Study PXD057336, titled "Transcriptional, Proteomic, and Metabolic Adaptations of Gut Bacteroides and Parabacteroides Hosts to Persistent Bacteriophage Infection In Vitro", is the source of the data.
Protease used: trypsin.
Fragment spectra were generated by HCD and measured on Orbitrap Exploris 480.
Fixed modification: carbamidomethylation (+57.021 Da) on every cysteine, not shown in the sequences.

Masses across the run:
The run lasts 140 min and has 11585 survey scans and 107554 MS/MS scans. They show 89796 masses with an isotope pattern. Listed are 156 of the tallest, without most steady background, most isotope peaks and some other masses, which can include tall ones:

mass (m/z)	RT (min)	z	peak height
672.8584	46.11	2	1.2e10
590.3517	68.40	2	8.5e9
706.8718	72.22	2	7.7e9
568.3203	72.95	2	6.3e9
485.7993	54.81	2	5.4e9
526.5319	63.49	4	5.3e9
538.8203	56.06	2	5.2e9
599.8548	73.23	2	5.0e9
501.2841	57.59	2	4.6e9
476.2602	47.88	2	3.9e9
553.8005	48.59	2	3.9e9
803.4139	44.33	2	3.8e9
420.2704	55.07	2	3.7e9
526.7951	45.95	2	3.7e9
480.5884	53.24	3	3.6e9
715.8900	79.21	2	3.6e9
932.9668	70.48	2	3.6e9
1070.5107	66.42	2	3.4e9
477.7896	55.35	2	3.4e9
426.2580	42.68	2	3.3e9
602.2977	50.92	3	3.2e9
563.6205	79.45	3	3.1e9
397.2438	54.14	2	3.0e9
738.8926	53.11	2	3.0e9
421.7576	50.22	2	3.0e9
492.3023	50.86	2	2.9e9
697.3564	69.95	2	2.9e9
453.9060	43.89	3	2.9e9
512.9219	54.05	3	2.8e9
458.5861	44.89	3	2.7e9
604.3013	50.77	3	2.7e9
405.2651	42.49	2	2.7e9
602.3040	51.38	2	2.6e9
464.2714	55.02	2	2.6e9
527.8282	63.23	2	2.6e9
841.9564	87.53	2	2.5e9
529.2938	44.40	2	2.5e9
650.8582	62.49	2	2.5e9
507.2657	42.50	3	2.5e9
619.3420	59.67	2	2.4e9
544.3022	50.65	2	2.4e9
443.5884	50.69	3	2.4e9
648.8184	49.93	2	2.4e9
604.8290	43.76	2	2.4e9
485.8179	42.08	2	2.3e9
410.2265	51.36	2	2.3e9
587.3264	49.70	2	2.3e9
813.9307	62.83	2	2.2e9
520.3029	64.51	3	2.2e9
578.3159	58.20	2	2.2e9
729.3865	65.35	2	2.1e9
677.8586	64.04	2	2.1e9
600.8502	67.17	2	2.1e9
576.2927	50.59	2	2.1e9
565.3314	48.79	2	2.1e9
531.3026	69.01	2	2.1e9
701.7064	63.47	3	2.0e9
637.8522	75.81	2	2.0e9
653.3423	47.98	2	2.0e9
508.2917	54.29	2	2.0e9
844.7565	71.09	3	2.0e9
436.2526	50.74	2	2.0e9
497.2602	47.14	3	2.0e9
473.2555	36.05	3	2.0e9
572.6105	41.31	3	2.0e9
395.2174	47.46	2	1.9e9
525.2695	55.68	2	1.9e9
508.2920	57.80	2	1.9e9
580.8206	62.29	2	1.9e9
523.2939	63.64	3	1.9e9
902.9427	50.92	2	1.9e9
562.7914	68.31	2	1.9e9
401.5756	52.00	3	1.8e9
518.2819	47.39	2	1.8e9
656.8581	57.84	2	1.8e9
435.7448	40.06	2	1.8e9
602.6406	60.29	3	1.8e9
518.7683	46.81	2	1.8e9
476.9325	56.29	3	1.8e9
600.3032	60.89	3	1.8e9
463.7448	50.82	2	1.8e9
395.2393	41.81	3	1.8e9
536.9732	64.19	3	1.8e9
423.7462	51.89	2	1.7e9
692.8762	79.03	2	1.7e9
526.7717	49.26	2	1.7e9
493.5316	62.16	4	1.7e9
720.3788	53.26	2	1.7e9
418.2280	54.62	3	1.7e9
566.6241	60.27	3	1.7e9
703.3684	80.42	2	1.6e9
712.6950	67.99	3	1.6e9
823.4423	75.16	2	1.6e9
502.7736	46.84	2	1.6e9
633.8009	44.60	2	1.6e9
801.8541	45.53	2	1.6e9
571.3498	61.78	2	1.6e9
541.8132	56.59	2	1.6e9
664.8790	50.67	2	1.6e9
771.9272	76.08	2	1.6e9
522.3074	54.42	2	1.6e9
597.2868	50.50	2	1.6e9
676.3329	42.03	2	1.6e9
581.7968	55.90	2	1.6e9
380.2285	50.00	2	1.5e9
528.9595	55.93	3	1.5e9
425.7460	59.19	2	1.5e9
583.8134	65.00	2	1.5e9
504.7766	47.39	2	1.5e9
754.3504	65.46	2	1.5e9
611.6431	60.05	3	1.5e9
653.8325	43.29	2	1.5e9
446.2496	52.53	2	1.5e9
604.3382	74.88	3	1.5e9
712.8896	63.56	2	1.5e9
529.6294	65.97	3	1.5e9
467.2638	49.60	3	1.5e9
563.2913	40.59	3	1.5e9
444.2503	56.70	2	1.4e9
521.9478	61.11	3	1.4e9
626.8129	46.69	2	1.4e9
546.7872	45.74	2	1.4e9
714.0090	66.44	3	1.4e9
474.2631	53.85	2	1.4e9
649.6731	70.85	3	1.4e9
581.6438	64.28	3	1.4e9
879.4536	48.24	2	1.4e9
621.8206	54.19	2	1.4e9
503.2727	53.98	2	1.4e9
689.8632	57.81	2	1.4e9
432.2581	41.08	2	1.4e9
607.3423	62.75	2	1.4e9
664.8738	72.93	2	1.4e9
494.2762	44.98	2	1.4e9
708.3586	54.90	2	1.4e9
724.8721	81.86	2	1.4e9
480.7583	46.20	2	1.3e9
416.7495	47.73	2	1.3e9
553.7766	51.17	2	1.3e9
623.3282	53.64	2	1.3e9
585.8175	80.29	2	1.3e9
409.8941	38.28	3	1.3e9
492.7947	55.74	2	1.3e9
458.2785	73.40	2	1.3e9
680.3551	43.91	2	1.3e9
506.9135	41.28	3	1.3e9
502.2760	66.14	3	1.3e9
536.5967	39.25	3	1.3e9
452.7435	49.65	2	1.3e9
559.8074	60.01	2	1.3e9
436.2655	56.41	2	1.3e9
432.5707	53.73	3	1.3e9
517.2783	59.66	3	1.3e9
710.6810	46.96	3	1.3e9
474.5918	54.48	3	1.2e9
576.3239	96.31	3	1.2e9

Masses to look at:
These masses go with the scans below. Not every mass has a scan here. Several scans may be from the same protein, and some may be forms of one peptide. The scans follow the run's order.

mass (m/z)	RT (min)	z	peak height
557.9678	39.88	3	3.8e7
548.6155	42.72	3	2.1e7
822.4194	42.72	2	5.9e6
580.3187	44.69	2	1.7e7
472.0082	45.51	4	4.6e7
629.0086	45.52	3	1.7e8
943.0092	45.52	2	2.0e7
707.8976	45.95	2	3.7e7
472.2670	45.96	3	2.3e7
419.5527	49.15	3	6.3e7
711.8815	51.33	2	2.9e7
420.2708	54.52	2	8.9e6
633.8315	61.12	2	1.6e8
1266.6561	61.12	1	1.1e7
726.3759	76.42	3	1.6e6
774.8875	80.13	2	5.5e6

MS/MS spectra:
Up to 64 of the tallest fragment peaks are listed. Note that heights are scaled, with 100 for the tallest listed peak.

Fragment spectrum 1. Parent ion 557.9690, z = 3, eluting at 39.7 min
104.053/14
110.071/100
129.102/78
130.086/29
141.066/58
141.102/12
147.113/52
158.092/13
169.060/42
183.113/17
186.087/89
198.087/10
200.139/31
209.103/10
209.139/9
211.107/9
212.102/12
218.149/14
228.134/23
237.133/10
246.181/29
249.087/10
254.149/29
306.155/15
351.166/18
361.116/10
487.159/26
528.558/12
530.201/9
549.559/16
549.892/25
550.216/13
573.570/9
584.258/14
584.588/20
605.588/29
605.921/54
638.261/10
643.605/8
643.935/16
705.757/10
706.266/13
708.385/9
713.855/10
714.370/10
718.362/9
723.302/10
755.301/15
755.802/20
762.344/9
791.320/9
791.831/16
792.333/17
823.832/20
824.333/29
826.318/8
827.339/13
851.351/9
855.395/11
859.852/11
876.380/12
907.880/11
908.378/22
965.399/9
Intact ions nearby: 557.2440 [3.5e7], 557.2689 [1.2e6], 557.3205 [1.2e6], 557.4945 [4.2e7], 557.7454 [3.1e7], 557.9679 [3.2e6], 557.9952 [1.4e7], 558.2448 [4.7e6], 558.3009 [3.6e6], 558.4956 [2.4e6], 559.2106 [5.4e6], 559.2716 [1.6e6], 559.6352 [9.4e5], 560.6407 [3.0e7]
Putative IDs:
1. KQAEVAAQKELDDVK	good, 90%
From: ATP synthase subunit b (atpF, A0A139LI99, Bacteroides intestinalis)
Matched peaks: 147.113 y1, 246.181 y2, 718.362 y6, 713.855 b13++, 129.102 y1-H2O, 130.086 y1-NH3, 351.166 y6-NH3++

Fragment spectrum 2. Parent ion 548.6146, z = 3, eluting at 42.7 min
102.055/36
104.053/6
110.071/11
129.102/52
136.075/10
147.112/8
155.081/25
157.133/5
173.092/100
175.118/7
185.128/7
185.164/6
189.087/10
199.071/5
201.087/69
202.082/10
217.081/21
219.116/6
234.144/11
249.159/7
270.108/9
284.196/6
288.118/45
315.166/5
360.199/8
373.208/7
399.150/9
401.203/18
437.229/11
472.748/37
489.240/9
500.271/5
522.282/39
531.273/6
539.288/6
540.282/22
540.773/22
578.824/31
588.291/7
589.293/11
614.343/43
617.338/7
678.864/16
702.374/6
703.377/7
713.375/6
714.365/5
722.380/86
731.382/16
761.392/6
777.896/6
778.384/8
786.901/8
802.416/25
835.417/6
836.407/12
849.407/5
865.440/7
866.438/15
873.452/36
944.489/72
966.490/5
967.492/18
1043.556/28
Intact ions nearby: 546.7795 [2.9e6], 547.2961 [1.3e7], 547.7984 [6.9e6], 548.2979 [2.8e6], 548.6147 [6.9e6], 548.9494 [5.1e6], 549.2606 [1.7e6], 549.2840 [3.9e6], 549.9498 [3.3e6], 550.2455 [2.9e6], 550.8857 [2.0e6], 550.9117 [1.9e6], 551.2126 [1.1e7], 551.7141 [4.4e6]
Putative IDs:
1. AESEALVAAANKEQGR	firm, 99%
From: ATP synthase subunit b (atpF, A0A139LI99, Bacteroides intestinalis)
Matched peaks: 175.118 y1, 360.199 y3, 489.240 y4, 617.338 y5, 731.382 y6, 802.416 y7, 873.452 y8, 437.229 y8++, 944.489 y9, 472.748 y9++, 1043.556 y10, 522.282 y10++, 578.824 y11++, 614.343 y12++, 678.864 y13++, 722.380 y14++, 786.901 y15++, 201.087 b2, 288.118 b3, 777.896 y15-H2O++, 778.384 y15-NH3++, 270.108 b3-H2O, 399.150 b4-H2O, 173.092 a2, 157.133 int AL-CO, 185.128 int AL, 189.087 int ES-CO, 199.071 int ES-H2O, 217.081 int ES, 284.196 int ALV, 401.203 int SEAL, 102.055 imm. E

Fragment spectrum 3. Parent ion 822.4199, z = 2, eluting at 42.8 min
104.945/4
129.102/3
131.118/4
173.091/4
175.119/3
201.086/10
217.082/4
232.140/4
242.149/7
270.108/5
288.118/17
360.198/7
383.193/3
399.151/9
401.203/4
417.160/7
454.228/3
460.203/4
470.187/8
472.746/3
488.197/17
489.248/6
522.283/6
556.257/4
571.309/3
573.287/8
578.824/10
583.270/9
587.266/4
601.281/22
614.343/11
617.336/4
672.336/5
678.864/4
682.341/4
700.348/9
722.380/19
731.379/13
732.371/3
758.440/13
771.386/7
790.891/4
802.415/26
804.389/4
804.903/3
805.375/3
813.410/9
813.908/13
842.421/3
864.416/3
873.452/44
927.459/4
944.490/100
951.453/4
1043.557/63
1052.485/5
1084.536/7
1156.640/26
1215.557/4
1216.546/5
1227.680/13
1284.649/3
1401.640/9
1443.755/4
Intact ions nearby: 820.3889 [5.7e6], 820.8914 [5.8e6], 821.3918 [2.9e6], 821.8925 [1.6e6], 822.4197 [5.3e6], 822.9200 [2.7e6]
The same neutral mass as scan 2, at another charge and at about the same time. The peaks in common include that scan's y9, y9++, y10, y10++, y11++, y12++, y13++ and y14++.
Putative IDs:
1. AESEALVAAANKEQGR	firm, 99%
From: ATP synthase subunit b (atpF, A0A139LI99, Bacteroides intestinalis)
Matched peaks: 175.119 y1, 232.140 y2, 360.198 y3, 617.336 y5, 731.379 y6, 802.415 y7, 873.452 y8, 944.490 y9, 472.746 y9++, 1043.557 y10, 522.283 y10++, 1156.640 y11, 578.824 y11++, 1227.680 y12, 614.343 y12++, 678.864 y13++, 1443.755 y14, 722.380 y14++, 201.086 b2, 288.118 b3, 417.160 b4, 488.197 b5, 601.281 b6, 700.348 b7, 771.386 b8, 842.421 b9, 1284.649 b13, 927.459 y9-NH3, 270.108 b3-H2O, 399.151 b4-H2O, 470.187 b5-H2O, 583.270 b6-H2O, 682.341 b7-H2O, 173.091 a2, 460.203 a5, 573.287 a6, 813.410 precursor-H2O++, 813.908 precursor-NH3++, 217.082 int ES, 242.149 int VAA, 401.203 int SEAL

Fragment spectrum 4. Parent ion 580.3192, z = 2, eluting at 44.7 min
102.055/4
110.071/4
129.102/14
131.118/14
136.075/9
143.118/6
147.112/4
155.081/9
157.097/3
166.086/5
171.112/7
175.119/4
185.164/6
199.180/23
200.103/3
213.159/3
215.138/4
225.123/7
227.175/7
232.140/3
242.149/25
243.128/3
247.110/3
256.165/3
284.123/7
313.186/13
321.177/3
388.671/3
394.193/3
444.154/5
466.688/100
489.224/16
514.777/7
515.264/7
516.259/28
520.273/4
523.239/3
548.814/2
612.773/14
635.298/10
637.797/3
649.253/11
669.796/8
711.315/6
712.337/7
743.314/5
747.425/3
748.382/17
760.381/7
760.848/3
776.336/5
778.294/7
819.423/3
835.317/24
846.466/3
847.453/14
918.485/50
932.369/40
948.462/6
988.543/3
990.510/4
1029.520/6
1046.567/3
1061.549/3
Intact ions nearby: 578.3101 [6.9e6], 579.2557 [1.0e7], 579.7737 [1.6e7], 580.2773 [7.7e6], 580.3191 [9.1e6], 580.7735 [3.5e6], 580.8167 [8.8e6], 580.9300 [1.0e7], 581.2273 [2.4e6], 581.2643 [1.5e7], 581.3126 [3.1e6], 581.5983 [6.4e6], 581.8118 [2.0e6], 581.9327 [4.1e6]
Putative IDs:
1. IQAVIDQASSK	firm, 99%
From: Exopolygalacturonase (DWX27_03925, A0AAQ0LQH9, Bacteroides intestinalis)
Matched peaks: 147.112 y1, 321.177 y3, 520.273 y5, 635.298 y6, 748.382 y7, 847.453 y8, 918.485 y9, 242.149 b2, 313.186 b3, 129.102 y1-H2O, 1029.520 y10-NH3, 515.264 y10-NH3++, 225.123 b2-NH3

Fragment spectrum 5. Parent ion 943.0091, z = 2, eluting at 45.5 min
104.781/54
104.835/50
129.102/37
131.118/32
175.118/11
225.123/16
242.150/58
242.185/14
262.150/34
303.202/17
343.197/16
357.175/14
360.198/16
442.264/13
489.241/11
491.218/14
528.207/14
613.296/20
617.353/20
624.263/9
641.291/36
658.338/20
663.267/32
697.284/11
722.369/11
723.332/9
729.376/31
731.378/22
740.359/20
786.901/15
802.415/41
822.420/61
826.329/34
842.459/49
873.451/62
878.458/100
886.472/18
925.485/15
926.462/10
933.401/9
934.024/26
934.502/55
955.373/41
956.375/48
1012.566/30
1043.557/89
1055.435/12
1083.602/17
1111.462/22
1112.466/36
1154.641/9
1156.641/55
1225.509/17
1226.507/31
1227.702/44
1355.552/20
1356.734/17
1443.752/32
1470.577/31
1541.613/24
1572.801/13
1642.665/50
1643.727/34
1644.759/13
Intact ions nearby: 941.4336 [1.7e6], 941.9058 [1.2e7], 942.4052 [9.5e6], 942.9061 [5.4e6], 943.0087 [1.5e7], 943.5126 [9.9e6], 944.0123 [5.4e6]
Relative to scan 3, the neutral mass is about 241.18 Da heavier. The peaks in common include scan 3's y1, y3, y6, y7, y8, y10, y11 and y14. Moved by the same mass: that scan's b2 to 442.264 (b4 here), b4 to 658.338 (b6 here), b5 to 729.376 (b7 here), b6 to 842.459 (b8 here), b8 to 1012.566 (b10 here).
Putative IDs:
1. LKAESEALVAAANKEQGR	firm, 99%
From: ATP synthase subunit b (atpF, A0A139LI99, Bacteroides intestinalis)
Matched peaks: 175.118 y1, 360.198 y3, 489.241 y4, 731.378 y6, 802.415 y7, 873.451 y8, 1043.557 y10, 1156.641 y11, 1443.752 y14, 1572.801 y15, 786.901 y15++, 822.420 y16++, 886.472 y17++, 242.185 b2, 442.264 b4, 658.338 b6, 729.376 b7, 842.459 b8, 1012.566 b10, 1083.602 b11, 1154.641 b12, 934.502 precursor-NH3++
Probable second peptide in the scan: LQTADENGVEYGDNDSR, 2+, precursor 941.91. Ions: 242.150 b2, 262.150 y2, 343.197 b3, 491.218 y4, 663.267 y6, 826.329 y7, 955.373 y8, 1111.462 y10, 1225.509 y11

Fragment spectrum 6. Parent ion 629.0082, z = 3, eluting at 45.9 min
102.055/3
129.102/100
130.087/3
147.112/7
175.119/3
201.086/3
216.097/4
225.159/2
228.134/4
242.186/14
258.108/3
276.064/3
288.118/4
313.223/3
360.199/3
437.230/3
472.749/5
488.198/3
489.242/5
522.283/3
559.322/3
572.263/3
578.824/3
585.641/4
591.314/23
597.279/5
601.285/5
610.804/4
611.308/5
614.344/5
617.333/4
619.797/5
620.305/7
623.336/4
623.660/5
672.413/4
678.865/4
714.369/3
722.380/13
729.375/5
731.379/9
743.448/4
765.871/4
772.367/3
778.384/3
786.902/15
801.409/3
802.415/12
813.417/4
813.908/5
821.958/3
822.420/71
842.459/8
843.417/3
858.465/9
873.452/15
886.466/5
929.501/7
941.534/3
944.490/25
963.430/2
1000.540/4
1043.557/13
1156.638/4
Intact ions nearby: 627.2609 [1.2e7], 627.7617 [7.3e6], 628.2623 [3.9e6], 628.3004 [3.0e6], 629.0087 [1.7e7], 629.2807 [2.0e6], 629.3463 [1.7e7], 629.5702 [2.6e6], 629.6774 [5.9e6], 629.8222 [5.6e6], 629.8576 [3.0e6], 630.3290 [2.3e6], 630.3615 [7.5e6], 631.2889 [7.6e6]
The same neutral mass as scan 5, at another charge and at about the same time. Recurring here: that scan's y6, y7, y8, y10, y11, y15++, y16++ and y17++.
Putative IDs:
1. LKAESEALVAAANKEQGR	firm, 99%
From: ATP synthase subunit b (atpF, A0A139LI99, Bacteroides intestinalis)
Matched peaks: 175.119 y1, 360.199 y3, 489.242 y4, 617.333 y5, 731.379 y6, 802.415 y7, 873.452 y8, 437.230 y8++, 944.490 y9, 472.749 y9++, 1043.557 y10, 522.283 y10++, 1156.638 y11, 578.824 y11++, 614.344 y12++, 678.865 y13++, 722.380 y14++, 786.902 y15++, 822.420 y16++, 886.466 y17++, 591.314 y17+++, 242.186 b2, 313.223 b3, 729.375 b7, 842.459 b8, 941.534 b9, 778.384 y15-NH3++, 813.417 y16-H2O++, 813.908 y16-NH3++, 225.159 b2-NH3, 623.336 precursor-NH3+++, 201.086 int AE, 258.108 int EQ, 288.118 int AES, 102.055 imm. E
Probable second peptide in the scan: NEKKEQEAADALNNAIK, 3+, precursor 629.32. Ions: 147.112 y1, 559.322 y5, 858.465 y8, 929.501 y9, 1000.540 y10

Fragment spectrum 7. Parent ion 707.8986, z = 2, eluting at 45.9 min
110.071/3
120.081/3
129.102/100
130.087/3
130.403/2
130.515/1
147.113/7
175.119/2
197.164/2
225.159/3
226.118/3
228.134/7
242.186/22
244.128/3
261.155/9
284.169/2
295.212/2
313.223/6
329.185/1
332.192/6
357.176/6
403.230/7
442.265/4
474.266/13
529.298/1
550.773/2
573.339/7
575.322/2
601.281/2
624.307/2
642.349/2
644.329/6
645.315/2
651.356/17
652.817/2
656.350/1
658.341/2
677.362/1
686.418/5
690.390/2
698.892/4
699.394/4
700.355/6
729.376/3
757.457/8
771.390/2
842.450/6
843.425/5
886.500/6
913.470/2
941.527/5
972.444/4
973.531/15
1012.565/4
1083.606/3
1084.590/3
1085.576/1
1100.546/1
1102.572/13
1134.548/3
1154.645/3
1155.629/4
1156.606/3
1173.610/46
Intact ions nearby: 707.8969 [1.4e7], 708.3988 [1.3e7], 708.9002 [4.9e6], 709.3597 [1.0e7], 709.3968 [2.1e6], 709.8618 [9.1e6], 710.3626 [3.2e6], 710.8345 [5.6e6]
Against scan 6, this peptide measures about 470.22 Da lighter. The peaks in common include scan 6's b2, b3, b7 and b9. Moved by the same mass: scan 6's y5 to 147.113 (y1 here), y6 to 261.155 (y2 here), y7 to 332.192 (y3 here), y8 to 403.230 (y4 here), y9 to 474.266 (y5 here).
Putative IDs:
1. LKAESEALVAAANK	firm, 99%
From: ATP synthase subunit b (atpF, A0A139LI99, Bacteroides intestinalis)
Matched peaks: 147.113 y1, 261.155 y2, 332.192 y3, 403.230 y4, 474.266 y5, 573.339 y6, 686.418 y7, 757.457 y8, 886.500 y9, 973.531 y10, 1102.572 y11, 1173.610 y12, 651.356 y13++, 242.186 b2, 313.223 b3, 442.265 b4, 529.298 b5, 658.341 b6, 729.376 b7, 941.527 b9, 1012.565 b10, 1083.606 b11, 1154.645 b12, 129.102 y1-H2O, 130.087 y1-NH3, 244.128 y2-NH3, 642.349 y13-H2O++, 225.159 b2-NH3, 295.212 b3-H2O, 698.892 precursor-H2O++, 699.394 precursor-H2O++ 13C

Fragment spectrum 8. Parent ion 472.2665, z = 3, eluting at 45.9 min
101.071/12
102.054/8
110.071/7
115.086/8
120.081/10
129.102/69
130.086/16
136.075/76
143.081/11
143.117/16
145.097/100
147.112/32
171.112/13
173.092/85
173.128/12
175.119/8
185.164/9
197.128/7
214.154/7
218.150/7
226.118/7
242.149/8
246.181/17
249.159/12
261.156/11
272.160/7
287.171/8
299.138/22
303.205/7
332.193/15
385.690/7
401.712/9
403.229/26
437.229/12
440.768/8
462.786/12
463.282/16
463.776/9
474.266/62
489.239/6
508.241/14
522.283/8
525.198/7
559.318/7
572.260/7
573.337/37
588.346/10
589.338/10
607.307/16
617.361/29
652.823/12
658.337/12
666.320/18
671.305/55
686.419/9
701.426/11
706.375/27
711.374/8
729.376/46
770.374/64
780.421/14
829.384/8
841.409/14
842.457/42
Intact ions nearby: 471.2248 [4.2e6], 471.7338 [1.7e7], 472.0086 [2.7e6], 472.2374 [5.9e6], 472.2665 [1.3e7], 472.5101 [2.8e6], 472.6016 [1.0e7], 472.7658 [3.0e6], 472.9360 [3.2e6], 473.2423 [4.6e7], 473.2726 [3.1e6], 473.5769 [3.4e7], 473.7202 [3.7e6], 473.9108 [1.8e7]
The same neutral mass as scan 7, at another charge and at about the same time. Shared peaks include scan 7's b7, y1, y2, y3, y4, y5, y6 and y7.
Putative IDs:
1. LKAESEALVAAANK	firm, 99%
From: ATP synthase subunit b (atpF, A0A139LI99, Bacteroides intestinalis)
Matched peaks: 147.112 y1, 261.156 y2, 332.193 y3, 403.229 y4, 474.266 y5, 573.337 y6, 287.171 y6++, 686.419 y7, 658.337 b6, 729.376 b7, 842.457 b8, 129.102 y1-H2O, 130.086 y1-NH3, 242.149 int VAA, 102.054 imm. E
Probable second peptide in the scan: TAVYM(ox)DVK, 2+, precursor 471.73. Ions: 173.092 b2, 246.181 y2, 272.160 b3, 508.241 y4, 671.305 y5, 770.374 y6, 841.409 y7

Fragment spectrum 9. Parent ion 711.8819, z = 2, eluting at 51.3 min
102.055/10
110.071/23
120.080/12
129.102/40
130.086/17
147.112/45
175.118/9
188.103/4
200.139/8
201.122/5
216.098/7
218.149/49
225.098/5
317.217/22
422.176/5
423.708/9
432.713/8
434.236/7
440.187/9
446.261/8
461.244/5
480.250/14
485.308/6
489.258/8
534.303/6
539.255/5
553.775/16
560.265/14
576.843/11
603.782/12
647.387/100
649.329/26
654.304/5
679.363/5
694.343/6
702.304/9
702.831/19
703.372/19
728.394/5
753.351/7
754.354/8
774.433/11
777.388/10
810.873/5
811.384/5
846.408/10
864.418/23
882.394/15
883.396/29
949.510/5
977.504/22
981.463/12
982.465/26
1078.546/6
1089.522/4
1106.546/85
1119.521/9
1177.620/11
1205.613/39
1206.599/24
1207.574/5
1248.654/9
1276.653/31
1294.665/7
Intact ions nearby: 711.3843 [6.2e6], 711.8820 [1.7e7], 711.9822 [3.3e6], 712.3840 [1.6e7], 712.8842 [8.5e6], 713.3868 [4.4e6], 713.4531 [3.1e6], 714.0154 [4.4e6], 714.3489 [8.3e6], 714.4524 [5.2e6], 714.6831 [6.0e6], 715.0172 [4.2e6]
Putative IDs:
1. RTYIDQSLEVAK	firm, 99%
From: ATP synthase subunit b (atpF, A0A139LI99, Bacteroides intestinalis)
Matched peaks: 147.112 y1, 218.149 y2, 317.217 y3, 446.261 y4, 774.433 y7, 534.303 b4, 649.329 b5, 777.388 b6, 864.418 b7, 432.713 b7++, 977.504 b8, 489.258 b8++, 1106.546 b9, 553.775 b9++, 1205.613 b10, 1276.653 b11, 129.102 y1-H2O, 130.086 y1-NH3, 200.139 y2-H2O, 201.122 y2-NH3, 1248.654 y11-H2O, 846.408 b7-H2O, 423.708 b7-H2O++, 480.250 b8-H2O++, 1089.522 b9-NH3, 949.510 a8, 1078.546 a9, 1177.620 a10, 703.372 precursor-NH3++, 188.103 int QS-CO, 216.098 int QS, 102.055 imm. E

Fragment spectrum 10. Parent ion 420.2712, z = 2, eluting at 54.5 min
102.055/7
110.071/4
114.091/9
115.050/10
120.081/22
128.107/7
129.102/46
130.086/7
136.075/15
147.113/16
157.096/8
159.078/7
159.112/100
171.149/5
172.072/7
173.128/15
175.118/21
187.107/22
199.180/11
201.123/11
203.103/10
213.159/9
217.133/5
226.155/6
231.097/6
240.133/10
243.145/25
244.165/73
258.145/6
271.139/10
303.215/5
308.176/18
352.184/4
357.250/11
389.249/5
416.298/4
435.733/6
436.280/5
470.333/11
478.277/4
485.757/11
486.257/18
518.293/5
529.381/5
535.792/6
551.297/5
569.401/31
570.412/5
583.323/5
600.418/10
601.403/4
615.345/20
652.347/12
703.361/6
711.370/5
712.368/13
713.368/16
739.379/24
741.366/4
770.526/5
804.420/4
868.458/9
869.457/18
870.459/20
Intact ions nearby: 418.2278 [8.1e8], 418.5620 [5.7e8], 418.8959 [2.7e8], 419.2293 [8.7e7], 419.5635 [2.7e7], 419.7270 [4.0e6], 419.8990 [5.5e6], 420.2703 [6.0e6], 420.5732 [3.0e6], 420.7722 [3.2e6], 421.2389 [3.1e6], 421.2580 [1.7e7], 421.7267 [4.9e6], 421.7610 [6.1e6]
Putative IDs:
1. GGGVVIIPK	firm, 99%
From: Exopolygalacturonase (DWX27_03925, A0AAQ0LQH9, Bacteroides intestinalis)
Matched peaks: 147.113 y1, 244.165 y2, 357.250 y3, 470.333 y4, 569.401 y5, 115.050 b2, 172.072 b3, 271.139 b4, 129.102 y1-H2O, 130.086 y1-NH3, 226.155 y2-H2O, 243.145 a4
Probable second peptide in the scan: TEEEGLALLRK, 3+, precursor 420.24. Ions: 231.097 b2, 303.215 y2, 416.298 y3, 529.381 y4, 600.418 y5, 770.526 y7

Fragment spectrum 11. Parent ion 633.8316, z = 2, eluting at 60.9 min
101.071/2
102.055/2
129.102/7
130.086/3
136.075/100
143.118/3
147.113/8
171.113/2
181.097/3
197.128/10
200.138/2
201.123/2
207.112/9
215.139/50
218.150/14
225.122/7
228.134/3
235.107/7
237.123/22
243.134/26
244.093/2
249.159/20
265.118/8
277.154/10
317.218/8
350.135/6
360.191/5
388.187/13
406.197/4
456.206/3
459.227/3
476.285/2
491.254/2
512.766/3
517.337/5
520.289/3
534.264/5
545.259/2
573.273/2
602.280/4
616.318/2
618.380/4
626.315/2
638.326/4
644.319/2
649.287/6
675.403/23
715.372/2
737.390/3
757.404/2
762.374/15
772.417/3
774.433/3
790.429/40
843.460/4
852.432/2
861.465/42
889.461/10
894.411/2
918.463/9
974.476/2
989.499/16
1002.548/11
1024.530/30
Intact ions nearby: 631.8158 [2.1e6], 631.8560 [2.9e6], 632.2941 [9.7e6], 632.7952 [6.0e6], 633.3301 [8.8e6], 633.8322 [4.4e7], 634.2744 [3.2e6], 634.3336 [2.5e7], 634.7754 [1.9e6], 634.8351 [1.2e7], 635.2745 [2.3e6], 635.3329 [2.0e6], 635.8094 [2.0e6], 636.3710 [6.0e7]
Compared with scan 9, this peptide measures about 156.10 Da lighter. Recurring here: scan 9's y1, y2, y3 and y7.
Putative IDs:
1. TYIDQSLEVAK	firm, 99%
From: ATP synthase subunit b (atpF, A0A139LI99, Bacteroides intestinalis)
Matched peaks: 147.113 y1, 218.150 y2, 317.218 y3, 774.433 y7, 889.461 y8, 1002.548 y9, 265.118 b2, 129.102 y1-H2O, 130.086 y1-NH3, 200.138 y2-H2O, 201.123 y2-NH3, 757.404 y7-NH3, 360.191 b3-H2O, 237.123 a2, 101.071 imm. Q, 102.055 imm. E, 136.075 imm. Y
Probable second peptide in the scan: YLAGVLDSNASR, 2+, precursor 633.33. Ions: 277.154 b2, 534.264 y5, 649.287 y6, 762.374 y7, 918.463 y9, 989.499 y10

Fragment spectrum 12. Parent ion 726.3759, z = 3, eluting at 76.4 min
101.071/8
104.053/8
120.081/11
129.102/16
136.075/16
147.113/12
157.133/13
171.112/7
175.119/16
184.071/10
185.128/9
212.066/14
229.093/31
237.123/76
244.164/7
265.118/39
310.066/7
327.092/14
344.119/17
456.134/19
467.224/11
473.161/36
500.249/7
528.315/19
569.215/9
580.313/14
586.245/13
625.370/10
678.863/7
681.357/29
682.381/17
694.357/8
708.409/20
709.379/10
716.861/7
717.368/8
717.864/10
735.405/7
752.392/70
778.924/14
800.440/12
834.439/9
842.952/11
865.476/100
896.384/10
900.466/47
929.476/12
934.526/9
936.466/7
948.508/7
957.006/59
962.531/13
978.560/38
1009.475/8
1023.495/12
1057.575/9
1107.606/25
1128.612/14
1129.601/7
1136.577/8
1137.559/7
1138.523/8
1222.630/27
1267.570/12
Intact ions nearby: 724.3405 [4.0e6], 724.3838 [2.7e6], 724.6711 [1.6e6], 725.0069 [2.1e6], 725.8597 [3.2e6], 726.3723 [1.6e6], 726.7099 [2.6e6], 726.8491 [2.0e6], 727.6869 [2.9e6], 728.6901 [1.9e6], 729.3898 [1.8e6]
Against scan 11, the neutral mass is about 910.46 Da heavier. Recurring here: scan 11's b2. Moved by the same mass: scan 11's y1 to 1057.575 (y9 here), y2 to 1128.612 (y10 here).
Putative IDs:
1. TYIDQSLEVAKEANAQLQR	firm, 99%
From: ATP synthase subunit b (atpF, A0A139LI99, Bacteroides intestinalis)
Matched peaks: 175.119 y1, 800.440 y7, 929.476 y8, 1057.575 y9, 1128.612 y10, 678.863 y12++, 735.405 y13++, 778.924 y14++, 842.952 y15++, 900.466 y16++, 957.006 y17++, 265.118 b2, 834.439 y15-NH3++, 237.123 a2, 101.071 imm. Q, 136.075 imm. Y

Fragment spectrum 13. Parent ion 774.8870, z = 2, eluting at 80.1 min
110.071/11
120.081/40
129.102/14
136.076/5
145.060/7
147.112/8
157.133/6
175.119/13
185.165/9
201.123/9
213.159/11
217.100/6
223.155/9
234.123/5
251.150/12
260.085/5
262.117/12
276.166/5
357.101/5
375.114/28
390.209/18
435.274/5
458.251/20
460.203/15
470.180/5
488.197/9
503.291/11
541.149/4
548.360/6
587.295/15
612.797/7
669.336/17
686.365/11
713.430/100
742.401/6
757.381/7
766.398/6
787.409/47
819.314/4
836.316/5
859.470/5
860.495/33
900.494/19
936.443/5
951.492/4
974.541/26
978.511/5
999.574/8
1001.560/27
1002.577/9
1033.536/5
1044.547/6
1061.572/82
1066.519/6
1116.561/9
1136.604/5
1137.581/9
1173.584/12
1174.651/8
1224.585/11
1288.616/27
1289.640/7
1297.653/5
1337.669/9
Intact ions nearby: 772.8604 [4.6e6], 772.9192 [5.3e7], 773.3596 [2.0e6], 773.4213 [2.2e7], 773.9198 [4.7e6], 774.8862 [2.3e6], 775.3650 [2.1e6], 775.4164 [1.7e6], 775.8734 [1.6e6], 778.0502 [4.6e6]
Putative IDs:
1. GSDDISNFPIINTR	firm, 99%
From: Exopolygalacturonase (DWX27_03925, A0AAQ0LQH9, Bacteroides intestinalis)
Matched peaks: 175.119 y1, 276.166 y2, 390.209 y3, 503.291 y4, 713.430 y6, 860.495 y7, 974.541 y8, 1061.572 y9, 1174.651 y10, 145.060 b2, 260.085 b3, 375.114 b4, 488.197 b5, 1044.547 y9-NH3, 357.101 b4-H2O, 819.314 b8-NH3, 460.203 a5, 201.123 int IS, 120.081 imm. F
Probable second peptide in the scan: FNDGDTITVEPWR, 2+, precursor 775.37. Ions: 262.117 b2, 458.251 y3, 587.295 y4, 686.365 y5, 787.409 y6, 900.494 y7, 1116.561 y9, 1173.584 y10, 1288.616 y11

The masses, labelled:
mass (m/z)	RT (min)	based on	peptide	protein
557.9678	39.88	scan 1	KQAEVAAQKELDDVK	atpF
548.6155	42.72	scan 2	AESEALVAAANKEQGR	atpF
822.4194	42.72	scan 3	AESEALVAAANKEQGR	atpF
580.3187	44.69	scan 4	IQAVIDQASSK	Exopolygalacturonase (A0AAQ0LQH9)
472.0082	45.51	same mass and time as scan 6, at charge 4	LKAESEALVAAANKEQGR	atpF
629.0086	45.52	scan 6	LKAESEALVAAANKEQGR	atpF
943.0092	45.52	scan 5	LKAESEALVAAANKEQGR	atpF
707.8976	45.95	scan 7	LKAESEALVAAANK	atpF
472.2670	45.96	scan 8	LKAESEALVAAANK	atpF
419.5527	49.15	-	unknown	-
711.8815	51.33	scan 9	RTYIDQSLEVAK	atpF
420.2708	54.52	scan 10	GGGVVIIPK	Exopolygalacturonase (A0AAQ0LQH9)
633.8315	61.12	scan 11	TYIDQSLEVAK	atpF
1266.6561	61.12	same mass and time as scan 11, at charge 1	TYIDQSLEVAK	atpF
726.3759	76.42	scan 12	TYIDQSLEVAKEANAQLQR	atpF
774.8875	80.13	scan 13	GSDDISNFPIINTR	Exopolygalacturonase (A0AAQ0LQH9)

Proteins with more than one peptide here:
- Scans 1, 2, 3, 5, 6, 7, 8, 9, 11 and 12: 7 peptides of ATP synthase subunit b (atpF, A0A139LI99, Bacteroides intestinalis). These scans cover residues 41-78 and 96-110 of its 168 residues.
- Scans 4, 10 and 13: 3 peptides of Exopolygalacturonase (DWX27_03925, A0AAQ0LQH9, Bacteroides intestinalis). These scans cover residues 66-85 and 111-124 of its 432 residues.